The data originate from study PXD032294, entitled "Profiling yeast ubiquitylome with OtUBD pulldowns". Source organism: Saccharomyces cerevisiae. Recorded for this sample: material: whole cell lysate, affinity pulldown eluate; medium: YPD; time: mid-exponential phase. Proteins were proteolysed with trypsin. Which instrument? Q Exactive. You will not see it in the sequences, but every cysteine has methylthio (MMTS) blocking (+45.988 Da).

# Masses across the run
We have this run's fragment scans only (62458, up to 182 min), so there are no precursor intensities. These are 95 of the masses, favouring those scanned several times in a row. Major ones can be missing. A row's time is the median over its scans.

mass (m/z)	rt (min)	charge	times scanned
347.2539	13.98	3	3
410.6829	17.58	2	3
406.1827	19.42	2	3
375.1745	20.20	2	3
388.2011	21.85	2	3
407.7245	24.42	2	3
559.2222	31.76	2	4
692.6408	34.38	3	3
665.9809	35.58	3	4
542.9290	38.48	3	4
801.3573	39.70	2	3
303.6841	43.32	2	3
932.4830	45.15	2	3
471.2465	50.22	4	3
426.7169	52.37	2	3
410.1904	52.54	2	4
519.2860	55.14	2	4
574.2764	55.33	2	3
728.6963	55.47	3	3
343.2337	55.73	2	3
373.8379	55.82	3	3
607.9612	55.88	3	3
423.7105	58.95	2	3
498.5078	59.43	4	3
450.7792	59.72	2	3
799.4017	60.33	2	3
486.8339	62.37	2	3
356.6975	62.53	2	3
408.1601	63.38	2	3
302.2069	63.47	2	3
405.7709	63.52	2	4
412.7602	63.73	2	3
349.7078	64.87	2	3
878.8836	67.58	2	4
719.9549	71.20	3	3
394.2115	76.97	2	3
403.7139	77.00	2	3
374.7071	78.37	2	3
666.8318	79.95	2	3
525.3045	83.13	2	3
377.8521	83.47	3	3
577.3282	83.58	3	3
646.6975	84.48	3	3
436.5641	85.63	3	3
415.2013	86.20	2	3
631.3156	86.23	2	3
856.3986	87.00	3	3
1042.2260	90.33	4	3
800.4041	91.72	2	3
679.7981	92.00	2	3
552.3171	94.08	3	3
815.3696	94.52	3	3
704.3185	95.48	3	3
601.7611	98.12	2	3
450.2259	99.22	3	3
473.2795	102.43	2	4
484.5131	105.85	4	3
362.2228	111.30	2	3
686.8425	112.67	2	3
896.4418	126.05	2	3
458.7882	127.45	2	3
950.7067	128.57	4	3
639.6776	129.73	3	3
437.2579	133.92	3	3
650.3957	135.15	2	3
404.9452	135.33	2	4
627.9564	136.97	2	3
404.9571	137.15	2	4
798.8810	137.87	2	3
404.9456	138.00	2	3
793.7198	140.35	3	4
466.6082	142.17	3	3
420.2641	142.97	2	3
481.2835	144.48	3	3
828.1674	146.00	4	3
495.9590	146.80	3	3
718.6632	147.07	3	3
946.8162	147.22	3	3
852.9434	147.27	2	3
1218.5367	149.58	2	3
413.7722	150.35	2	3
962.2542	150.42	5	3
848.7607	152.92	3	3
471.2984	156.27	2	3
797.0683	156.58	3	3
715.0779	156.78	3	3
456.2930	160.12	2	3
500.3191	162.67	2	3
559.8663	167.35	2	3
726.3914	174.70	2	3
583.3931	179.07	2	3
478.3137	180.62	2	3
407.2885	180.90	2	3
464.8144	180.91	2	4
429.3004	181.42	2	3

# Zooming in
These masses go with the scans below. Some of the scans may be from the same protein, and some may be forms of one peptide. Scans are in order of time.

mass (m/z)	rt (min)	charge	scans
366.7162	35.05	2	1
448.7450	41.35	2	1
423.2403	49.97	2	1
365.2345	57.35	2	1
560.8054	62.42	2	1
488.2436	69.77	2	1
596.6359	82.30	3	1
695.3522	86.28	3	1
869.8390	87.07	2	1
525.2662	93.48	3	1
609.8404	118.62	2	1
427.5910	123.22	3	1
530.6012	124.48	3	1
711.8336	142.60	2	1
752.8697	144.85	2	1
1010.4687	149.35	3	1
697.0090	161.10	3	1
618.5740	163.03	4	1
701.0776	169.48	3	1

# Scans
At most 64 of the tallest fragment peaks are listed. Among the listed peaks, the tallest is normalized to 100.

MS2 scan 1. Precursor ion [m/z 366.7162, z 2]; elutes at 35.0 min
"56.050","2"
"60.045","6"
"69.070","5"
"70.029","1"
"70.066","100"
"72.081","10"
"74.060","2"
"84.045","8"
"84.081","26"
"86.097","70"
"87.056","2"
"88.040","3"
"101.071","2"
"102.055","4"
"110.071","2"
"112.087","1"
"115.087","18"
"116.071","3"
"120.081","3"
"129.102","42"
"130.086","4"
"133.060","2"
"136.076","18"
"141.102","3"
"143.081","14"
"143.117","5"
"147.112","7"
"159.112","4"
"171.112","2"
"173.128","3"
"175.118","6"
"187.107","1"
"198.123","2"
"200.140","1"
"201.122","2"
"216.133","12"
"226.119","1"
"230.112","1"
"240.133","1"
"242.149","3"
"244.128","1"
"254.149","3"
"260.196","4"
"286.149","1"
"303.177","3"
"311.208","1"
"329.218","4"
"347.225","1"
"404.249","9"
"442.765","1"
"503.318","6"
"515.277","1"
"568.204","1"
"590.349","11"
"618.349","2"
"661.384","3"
Ranked matches:
1. AASVGSLK - 0.99
Fragment annotation:
* 86.097 = immonium L/I
* 129.102 = y(1)-H2O
* 84.081 = immonium K-NH3
* 115.087 = a(2)
* 143.081 = b(2)
* 590.349 = y(6)
* 72.081 = immonium V
* 404.249 = y(4)
* 147.112 = y(1)
* 60.045 = immonium S
* 503.318 = y(5)
* 130.086 = y(1)-NH3
* 329.218 = y(3)-H2O
* 260.196 = y(2)
* 661.384 = y(7)
* 244.128 = internal-SVG
* 230.112 = b(3)
* 226.119 = internal-SVG-H2O
* 347.225 = y(3)

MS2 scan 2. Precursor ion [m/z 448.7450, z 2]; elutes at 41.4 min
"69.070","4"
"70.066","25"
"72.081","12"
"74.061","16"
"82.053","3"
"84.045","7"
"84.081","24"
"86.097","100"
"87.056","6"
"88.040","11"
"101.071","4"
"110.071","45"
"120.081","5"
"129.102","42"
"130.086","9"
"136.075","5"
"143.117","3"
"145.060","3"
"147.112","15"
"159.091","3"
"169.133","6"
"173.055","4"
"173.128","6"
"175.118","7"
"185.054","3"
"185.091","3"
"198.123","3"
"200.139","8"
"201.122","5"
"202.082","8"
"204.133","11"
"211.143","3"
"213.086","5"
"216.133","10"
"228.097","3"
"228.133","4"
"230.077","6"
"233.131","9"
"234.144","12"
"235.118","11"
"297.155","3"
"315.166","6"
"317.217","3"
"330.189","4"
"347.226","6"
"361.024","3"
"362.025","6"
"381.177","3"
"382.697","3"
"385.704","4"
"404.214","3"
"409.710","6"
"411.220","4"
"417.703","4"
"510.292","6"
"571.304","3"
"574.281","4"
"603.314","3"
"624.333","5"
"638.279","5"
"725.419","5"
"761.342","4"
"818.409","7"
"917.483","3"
Ranked matches: no peptide assigned

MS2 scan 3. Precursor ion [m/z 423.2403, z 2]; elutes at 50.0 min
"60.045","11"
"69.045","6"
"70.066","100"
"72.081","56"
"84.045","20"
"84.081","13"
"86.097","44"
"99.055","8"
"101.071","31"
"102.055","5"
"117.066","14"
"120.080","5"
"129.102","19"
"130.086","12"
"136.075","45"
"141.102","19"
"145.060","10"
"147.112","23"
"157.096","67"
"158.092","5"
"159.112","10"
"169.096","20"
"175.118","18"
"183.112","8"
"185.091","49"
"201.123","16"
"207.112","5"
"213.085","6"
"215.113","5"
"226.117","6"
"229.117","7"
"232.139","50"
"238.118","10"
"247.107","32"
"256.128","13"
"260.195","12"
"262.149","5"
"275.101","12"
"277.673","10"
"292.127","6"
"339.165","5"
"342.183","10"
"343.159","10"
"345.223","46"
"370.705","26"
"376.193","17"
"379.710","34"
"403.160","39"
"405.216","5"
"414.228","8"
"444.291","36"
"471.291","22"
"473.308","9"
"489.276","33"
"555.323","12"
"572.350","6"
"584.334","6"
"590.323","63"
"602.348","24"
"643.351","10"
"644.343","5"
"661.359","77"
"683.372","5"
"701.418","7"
Ranked matches:
1. GSVENVIK - 0.99
Fragment annotation:
* 72.081 = immonium V
* 86.097 = immonium L/I
* 602.348 = y(5)
* 147.112 = y(1)
* 84.045 = immonium E-H2O
* 129.102 = y(1)-H2O
* 117.066 = a(2)
* 84.081 = immonium K-NH3
* 130.086 = y(1)-NH3
* 260.195 = y(2)
* 60.045 = immonium S
* 145.060 = b(2)
* 473.308 = y(4)
* 701.418 = y(6)
* 584.334 = y(5)-H2O
* 226.117 = b(3)-H2O
* 102.055 = immonium E

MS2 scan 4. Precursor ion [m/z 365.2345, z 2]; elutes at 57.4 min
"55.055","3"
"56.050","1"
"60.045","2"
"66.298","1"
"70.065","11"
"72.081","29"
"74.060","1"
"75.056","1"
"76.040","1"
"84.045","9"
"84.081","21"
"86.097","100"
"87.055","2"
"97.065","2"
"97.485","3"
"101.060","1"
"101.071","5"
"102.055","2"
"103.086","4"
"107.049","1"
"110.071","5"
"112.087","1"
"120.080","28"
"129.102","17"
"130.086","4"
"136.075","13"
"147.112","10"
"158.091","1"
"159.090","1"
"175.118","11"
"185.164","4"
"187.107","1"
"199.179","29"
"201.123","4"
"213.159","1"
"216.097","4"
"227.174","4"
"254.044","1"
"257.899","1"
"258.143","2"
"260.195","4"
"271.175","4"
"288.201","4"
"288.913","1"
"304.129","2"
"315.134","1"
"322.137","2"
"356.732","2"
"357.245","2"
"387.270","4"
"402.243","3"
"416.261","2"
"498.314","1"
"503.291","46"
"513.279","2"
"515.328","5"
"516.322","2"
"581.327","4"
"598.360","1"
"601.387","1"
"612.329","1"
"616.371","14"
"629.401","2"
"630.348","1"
Ranked matches:
1. IISAIGR - 0.40
2. other - 0.60
Fragment annotation:
* 86.097 = immonium L/I
* 503.291 = y(5)
* 199.179 = a(2)
* 616.371 = y(6)
* 175.118 = y(1)
* 227.174 = b(2)
* 201.123 = internal-IS
* 416.261 = y(4)
* 60.045 = immonium S
* 158.091 = y(1)-NH3
* 112.087 = immonium R-NH3
* 598.360 = y(6)-H2O

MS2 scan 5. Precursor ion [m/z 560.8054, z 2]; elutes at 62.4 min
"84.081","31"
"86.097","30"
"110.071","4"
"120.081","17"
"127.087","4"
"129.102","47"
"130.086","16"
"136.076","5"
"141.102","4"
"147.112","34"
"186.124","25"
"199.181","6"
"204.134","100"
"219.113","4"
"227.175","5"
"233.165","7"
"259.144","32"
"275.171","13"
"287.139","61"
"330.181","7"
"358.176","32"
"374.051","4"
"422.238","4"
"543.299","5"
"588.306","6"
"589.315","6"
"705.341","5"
Ranked matches:
1. KSMQISEIGK - 0.65
2. other - 0.35
Fragment annotation:
* 204.134 = y(2)
* 129.102 = y(1)-H2O
* 147.112 = y(1)
* 84.081 = immonium K-NH3
* 86.097 = immonium L/I
* 186.124 = y(2)-H2O
* 130.086 = y(1)-NH3
* 588.306 = b(5)

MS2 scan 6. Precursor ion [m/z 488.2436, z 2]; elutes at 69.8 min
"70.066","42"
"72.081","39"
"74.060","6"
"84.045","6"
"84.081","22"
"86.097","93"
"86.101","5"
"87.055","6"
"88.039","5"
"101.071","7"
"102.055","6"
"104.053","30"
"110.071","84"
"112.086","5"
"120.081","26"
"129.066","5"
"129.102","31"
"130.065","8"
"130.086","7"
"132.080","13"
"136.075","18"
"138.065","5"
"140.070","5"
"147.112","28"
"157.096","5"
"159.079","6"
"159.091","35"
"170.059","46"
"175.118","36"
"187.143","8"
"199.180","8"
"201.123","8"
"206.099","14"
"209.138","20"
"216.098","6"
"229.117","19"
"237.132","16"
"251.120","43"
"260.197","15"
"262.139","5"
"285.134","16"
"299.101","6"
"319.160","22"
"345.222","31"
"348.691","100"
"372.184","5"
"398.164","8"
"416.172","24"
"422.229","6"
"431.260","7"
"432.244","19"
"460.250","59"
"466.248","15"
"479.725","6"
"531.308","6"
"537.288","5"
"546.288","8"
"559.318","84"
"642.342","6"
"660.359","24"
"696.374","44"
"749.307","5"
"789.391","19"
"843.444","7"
Ranked matches:
1. WEEVIGDK - 0.99
Fragment annotation:
* 86.097 = immonium L/I
* 72.081 = immonium V
* 159.091 = immonium W
* 129.102 = y(1)-H2O
* 147.112 = y(1)
* 660.359 = y(6)
* 84.081 = immonium K-NH3
* 319.160 = y(3)
* 789.391 = y(7)
* 432.244 = y(4)
* 130.086 = y(1)-NH3
* 102.055 = immonium E
* 479.725 = precursor-NH3++
* 642.342 = y(6)-H2O
* 84.045 = immonium E-H2O
* 531.308 = y(5)
* 88.039 = immonium D
* 262.139 = y(2)

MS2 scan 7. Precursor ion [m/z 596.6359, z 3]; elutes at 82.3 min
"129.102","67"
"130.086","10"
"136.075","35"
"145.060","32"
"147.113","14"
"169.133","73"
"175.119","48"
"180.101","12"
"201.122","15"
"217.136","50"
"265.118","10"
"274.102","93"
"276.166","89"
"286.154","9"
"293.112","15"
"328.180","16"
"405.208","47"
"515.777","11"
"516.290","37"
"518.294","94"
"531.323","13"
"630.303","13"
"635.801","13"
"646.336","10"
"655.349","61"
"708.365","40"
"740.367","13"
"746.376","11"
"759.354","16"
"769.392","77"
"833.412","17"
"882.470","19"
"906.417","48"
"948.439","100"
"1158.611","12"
Ranked matches:
1. SGEVKEEFLNHIETR - 0.99
Fragment annotation:
* 518.294 = y(4)
* 274.102 = b(3)
* 276.166 = y(2)
* 769.392 = y(6)
* 655.349 = y(5)
* 906.417 = b(8)
* 175.119 = y(1)
* 405.208 = y(3)
* 708.365 = y(11)++
* 145.060 = b(2)
* 882.470 = y(7)
* 759.354 = b(7)
* 328.180 = y(5)++
* 630.303 = b(6)
* 635.801 = b(11)++

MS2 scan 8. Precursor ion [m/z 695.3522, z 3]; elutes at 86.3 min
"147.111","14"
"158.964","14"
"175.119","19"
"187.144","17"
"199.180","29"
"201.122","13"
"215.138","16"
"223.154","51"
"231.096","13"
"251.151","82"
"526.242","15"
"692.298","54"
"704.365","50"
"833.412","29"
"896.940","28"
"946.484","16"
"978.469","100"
Ranked matches:
1. KYEEFRDVAIENNTLSR - 0.90
Fragment annotation:
* 978.469 = y(16)++
* 704.365 = y(6)
* 833.412 = y(7)
* 896.940 = y(15)++
* 175.119 = y(1)
* 187.144 = internal-TL-CO
* 946.484 = y(8)
* 215.138 = internal-TL
* 201.122 = internal-LS

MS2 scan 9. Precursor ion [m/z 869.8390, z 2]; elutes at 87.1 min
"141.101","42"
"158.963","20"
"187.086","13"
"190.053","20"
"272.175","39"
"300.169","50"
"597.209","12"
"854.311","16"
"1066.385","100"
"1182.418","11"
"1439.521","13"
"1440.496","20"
Ranked matches:
1. LWEEDPDQEECSGR - 0.90
Fragment annotation:
* 1066.385 = y(9)
* 300.169 = b(2)
* 272.175 = a(2)
* 854.311 = y(7)
* 597.209 = y(5)

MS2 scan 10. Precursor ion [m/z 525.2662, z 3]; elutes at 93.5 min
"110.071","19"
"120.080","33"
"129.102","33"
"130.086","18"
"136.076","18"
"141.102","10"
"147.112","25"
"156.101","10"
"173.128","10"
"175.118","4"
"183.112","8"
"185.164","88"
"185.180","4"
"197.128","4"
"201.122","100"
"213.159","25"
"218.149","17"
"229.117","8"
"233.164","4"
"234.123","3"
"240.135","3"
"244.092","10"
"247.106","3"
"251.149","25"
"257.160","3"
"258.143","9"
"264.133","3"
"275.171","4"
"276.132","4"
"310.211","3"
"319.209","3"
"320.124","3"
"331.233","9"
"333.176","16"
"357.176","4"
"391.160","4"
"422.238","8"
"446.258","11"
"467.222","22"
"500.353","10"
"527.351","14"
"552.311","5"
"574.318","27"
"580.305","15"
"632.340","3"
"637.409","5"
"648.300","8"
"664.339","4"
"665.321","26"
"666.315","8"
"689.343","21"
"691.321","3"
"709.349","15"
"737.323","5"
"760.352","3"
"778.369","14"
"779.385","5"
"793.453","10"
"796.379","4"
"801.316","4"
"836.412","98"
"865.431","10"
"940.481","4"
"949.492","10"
Ranked matches:
1. LHTDIESLNEFQK - 0.99
Fragment annotation:
* 129.102 = y(1)-H2O
* 120.080 = immonium F
* 665.321 = y(5)
* 147.112 = y(1)
* 251.149 = b(2)
* 467.222 = b(4)
* 110.071 = immonium H
* 130.086 = y(1)-NH3
* 580.305 = b(5)
* 709.349 = b(6)
* 778.369 = b(7)-H2O
* 865.431 = y(7)
* 258.143 = y(2)-NH3
* 422.238 = y(3)
* 648.300 = y(5)-NH3
* 552.311 = a(5)
* 796.379 = b(7)
* 391.160 = internal-NEF
* 357.176 = internal-LNE
* 275.171 = y(2)
* 257.160 = y(2)-H2O

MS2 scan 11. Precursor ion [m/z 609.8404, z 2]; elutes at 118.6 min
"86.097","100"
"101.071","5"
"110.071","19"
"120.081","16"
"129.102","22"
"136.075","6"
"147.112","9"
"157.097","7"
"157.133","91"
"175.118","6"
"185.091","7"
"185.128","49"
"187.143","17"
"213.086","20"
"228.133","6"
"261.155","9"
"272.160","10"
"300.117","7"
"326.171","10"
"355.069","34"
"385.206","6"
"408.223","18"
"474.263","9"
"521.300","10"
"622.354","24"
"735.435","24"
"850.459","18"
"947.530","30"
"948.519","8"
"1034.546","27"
Ranked matches:
1. AISPDITLFNK - 0.99
Fragment annotation:
* 86.097 = immonium L/I
* 157.133 = a(2)
* 185.128 = b(2)
* 1034.546 = y(9)
* 622.354 = y(5)
* 735.435 = y(6)
* 129.102 = y(1)-H2O
* 213.086 = internal-PD
* 850.459 = y(7)
* 408.223 = y(3)
* 120.081 = immonium F
* 326.171 = internal-PDI
* 272.160 = b(3)
* 147.112 = y(1)
* 261.155 = y(2)
* 474.263 = y(8)++
* 157.097 = internal-SP-CO
* 300.117 = internal-SPD
* 185.091 = internal-SP

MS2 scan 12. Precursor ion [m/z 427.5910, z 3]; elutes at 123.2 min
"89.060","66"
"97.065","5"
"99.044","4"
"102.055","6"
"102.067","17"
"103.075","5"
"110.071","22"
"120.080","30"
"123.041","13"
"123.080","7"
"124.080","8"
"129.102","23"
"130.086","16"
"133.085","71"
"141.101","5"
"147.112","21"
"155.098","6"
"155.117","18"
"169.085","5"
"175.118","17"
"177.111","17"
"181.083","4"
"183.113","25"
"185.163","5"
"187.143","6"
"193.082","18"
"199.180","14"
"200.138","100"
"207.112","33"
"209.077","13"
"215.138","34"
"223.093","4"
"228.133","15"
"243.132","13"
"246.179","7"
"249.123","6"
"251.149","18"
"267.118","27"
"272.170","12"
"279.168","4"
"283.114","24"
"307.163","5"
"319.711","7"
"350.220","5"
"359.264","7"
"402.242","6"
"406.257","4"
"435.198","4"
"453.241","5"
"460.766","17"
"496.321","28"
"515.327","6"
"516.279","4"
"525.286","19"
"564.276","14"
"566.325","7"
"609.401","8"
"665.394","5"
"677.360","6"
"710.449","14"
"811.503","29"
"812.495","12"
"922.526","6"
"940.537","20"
Ranked matches:
1. NLIETTIHLVK - 0.99
Fragment annotation:
* 200.138 = a(2)
* 811.503 = y(7)
* 496.321 = y(4)
* 129.102 = y(1)-H2O
* 110.071 = immonium H
* 147.112 = y(1)
* 940.537 = y(8)
* 130.086 = y(1)-NH3
* 228.133 = b(2)
* 710.449 = y(6)
* 609.401 = y(5)
* 359.264 = y(3)
* 246.179 = y(2)
* 102.055 = immonium E
* 922.526 = y(8)-H2O
* 453.241 = b(8)-NH3++
* 406.257 = y(7)++

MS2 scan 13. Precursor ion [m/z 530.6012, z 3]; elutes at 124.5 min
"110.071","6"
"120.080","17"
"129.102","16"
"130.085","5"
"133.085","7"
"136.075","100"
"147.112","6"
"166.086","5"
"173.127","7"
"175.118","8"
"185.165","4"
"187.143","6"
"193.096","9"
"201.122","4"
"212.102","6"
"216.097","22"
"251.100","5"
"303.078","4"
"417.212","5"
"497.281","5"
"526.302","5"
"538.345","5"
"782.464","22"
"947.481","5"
Ranked matches:
1. TNMYSPNPFHLLR - 0.90
Fragment annotation:
* 136.075 = immonium Y
* 782.464 = y(6)
* 216.097 = b(2)
* 120.080 = immonium F
* 175.118 = y(1)
* 110.071 = immonium H
* 212.102 = internal-PN
* 497.281 = y(8)++
* 251.100 = internal-YS
* 538.345 = y(4)

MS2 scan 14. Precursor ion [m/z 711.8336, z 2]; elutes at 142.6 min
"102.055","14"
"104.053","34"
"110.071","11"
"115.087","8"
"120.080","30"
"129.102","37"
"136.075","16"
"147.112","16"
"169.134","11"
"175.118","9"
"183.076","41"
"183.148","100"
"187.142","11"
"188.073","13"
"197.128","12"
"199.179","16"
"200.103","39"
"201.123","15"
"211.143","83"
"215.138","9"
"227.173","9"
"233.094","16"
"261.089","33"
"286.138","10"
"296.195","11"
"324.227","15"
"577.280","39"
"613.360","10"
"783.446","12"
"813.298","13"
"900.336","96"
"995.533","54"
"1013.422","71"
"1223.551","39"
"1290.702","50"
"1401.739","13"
Ranked matches:
1. AQPLISSCPACLK - 0.99
Fragment annotation:
* 900.336 = y(8)
* 1013.422 = y(9)
* 183.076 = b(2)-NH3
* 200.103 = b(2)
* 577.280 = y(5)
* 1223.551 = y(11)
* 129.102 = y(1)-H2O
* 147.112 = y(1)
* 324.227 = internal-PLI
* 813.298 = y(7)

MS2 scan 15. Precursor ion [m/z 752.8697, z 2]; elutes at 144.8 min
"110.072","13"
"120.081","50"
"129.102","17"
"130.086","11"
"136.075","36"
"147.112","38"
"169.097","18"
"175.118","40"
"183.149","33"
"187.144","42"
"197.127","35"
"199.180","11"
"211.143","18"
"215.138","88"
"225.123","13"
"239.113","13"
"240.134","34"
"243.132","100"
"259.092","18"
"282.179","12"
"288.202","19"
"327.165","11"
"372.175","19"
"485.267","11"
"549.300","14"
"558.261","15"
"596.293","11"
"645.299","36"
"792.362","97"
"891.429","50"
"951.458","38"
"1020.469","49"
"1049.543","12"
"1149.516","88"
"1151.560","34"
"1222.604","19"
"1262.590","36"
Ranked matches:
1. ELIEEVFSGYYR - 0.99
Fragment annotation:
* 243.132 = b(2)
* 792.362 = y(6)
* 1149.516 = y(9)
* 215.138 = a(2)
* 891.429 = y(7)
* 120.081 = immonium F
* 1020.469 = y(8)
* 175.118 = y(1)
* 136.075 = immonium Y
* 645.299 = y(5)
* 1262.590 = y(10)
* 372.175 = internal-IEE
* 259.092 = internal-EE
* 558.261 = y(4)
* 225.123 = b(2)-H2O
* 596.293 = b(5)-H2O
* 485.267 = b(4)

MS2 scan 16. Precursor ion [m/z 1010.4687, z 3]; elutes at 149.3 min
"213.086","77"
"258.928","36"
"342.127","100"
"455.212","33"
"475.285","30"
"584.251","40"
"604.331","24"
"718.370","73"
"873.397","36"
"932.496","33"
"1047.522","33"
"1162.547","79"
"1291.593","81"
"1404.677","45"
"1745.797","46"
Ranked matches:
1. SANEDGTFSVLYPDELEDDTLNETNLK - 0.90
Fragment annotation:
* 342.127 = internal-PDE
* 1291.593 = y(11)
* 1162.547 = y(10)
* 213.086 = internal-PD
* 718.370 = y(6)
* 1745.797 = y(15)
* 1404.677 = y(12)
* 584.251 = internal-PDELE
* 873.397 = y(15)++
* 455.212 = internal-PDEL
* 932.496 = y(8)
* 1047.522 = y(9)
* 475.285 = y(4)
* 604.331 = y(5)

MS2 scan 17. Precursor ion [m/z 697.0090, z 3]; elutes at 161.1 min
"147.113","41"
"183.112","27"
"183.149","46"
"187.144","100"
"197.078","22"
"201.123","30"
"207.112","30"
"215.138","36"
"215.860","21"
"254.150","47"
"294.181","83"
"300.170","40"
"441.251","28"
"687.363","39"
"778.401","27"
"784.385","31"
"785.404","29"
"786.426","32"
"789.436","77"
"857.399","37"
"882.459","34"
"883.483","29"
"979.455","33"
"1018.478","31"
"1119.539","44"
Ranked matches:
1. LSALQDNDITSFDDIFFK - 0.90
Fragment annotation:
* 187.144 = internal-IT-CO
* 294.181 = y(2)
* 254.150 = b(3)-H2O
* 1119.539 = y(9)
* 147.113 = y(1)
* 857.399 = b(8)
* 215.138 = internal-IT
* 979.455 = y(17)-H2O++
* 1018.478 = y(8)
* 784.385 = y(6)
* 201.123 = b(2)
* 441.251 = y(3)
* 183.112 = b(2)-H2O

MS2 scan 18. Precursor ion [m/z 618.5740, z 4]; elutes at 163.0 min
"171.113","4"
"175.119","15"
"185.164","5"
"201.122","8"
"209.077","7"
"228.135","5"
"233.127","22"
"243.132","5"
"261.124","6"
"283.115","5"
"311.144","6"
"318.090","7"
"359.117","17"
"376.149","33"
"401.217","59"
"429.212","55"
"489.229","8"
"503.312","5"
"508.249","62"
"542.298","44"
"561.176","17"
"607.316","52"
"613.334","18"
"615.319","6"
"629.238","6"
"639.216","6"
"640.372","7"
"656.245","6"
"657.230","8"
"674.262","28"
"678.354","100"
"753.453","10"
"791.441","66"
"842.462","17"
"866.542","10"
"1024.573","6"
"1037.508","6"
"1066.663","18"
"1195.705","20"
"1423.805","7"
Ranked matches:
1. SDDENILPYDIESIILHDLKK with an M+1 precursor - 0.99
Fragment annotation:
* 376.149 = internal-PYD
* 674.262 = b(6)
* 1195.705 = y(10)
* 1066.663 = y(9)
* 359.117 = internal-DEN
* 561.176 = b(5)
* 842.462 = y(14)++
* 753.453 = y(6)
* 866.542 = y(7)
* 657.230 = b(6)-NH3
* 489.229 = internal-LPYD
* 1423.805 = y(12)
* 318.090 = b(3)
* 640.372 = y(5)
* 656.245 = b(6)-H2O
* 503.312 = y(4)

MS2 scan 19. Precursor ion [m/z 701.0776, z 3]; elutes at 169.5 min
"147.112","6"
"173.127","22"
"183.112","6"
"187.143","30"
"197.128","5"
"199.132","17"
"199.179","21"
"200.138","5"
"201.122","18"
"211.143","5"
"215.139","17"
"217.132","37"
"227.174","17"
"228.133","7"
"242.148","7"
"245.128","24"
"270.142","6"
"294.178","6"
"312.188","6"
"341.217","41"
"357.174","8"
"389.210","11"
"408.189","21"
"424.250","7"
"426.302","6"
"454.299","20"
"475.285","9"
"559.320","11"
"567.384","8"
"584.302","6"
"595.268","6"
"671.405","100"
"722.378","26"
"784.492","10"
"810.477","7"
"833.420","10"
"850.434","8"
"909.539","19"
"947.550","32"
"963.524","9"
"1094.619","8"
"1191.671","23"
Ranked matches:
1. VTSILPLTLSLLQYGLNQK - 0.90
Fragment annotation:
* 722.378 = y(6)
* 173.127 = a(2)
* 201.122 = b(2)
* 389.210 = y(3)
* 559.320 = y(5)
* 963.524 = y(8)
* 850.434 = y(7)
* 270.142 = b(3)-H2O
* 183.112 = b(2)-H2O
* 147.112 = y(1)
Probably mixed in: LINILQDVPFYLPVNLTK, 3+, precursor 700.74. Ions: b(2) 227.174, b(3) 341.217, b(4) 454.299, y(4) 475.285, b(5) 567.384, y(6) 671.405, y(7) 784.492, b(8) 909.539, y(8) 947.550, y(9) 1094.619, y(10) 1191.671

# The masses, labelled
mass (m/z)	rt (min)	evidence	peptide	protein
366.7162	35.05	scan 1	AASVGSLK	NAS6
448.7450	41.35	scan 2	no label	-
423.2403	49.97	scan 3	GSVENVIK	GRS1
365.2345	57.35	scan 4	IISAIGR (only a guess)	NCR1, if the peptide is right
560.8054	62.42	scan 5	KSMQISEIGK (uncertain)	ATG11, if the peptide is right
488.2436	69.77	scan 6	WEEVIGDK	RTT107
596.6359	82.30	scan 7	SGEVKEEFLNHIETR	BUR2
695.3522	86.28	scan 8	KYEEFRDVAIENNTLSR	RRP43
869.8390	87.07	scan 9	LWEEDPDQEECSGR	SEH1
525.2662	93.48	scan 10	LHTDIESLNEFQK	RTT107
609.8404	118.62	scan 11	AISPDITLFNK	BNA7
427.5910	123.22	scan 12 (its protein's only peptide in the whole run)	NLIETTIHLVK	OCA5 (rests on one peptide)
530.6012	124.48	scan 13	TNMYSPNPFHLLR	RTT107
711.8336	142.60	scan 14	AQPLISSCPACLK	NCR1
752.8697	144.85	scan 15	ELIEEVFSGYYR	BUR2
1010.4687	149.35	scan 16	SANEDGTFSVLYPDELEDDTLNETNLK	RRP43
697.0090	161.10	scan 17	LSALQDNDITSFDDIFFK	UTP8
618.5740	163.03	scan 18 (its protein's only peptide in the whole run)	SDDENILPYDIESIILHDLKK with an M+1 precursor	OCA5 (rests on one peptide)
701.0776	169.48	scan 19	VTSILPLTLSLLQYGLNQK	AOS1

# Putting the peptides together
- Scans 6, 10 and 13: 3 peptides of Regulator of Ty1 transposition protein 107 (RTT107, P38850). These scans cover residues 111-123, 243-250 and 779-791 of its 1070 residues.
- Scans 7 and 15: 2 peptides of Protein BUR2 (BUR2, Q05949). These scans cover residues 196-207 and 350-364 of its 395 residues.
- Scans 8 and 16: 2 peptides of Exosome complex component RRP43 (RRP43, P25359). These scans cover residues 45-61 and 178-204 of its 394 residues.
- Scans 12 and 18: 2 peptides of Oxidant-induced cell-cycle arrest protein 5 (OCA5, P38738). These scans cover residues 25-35 and 108-128 of its 679 residues.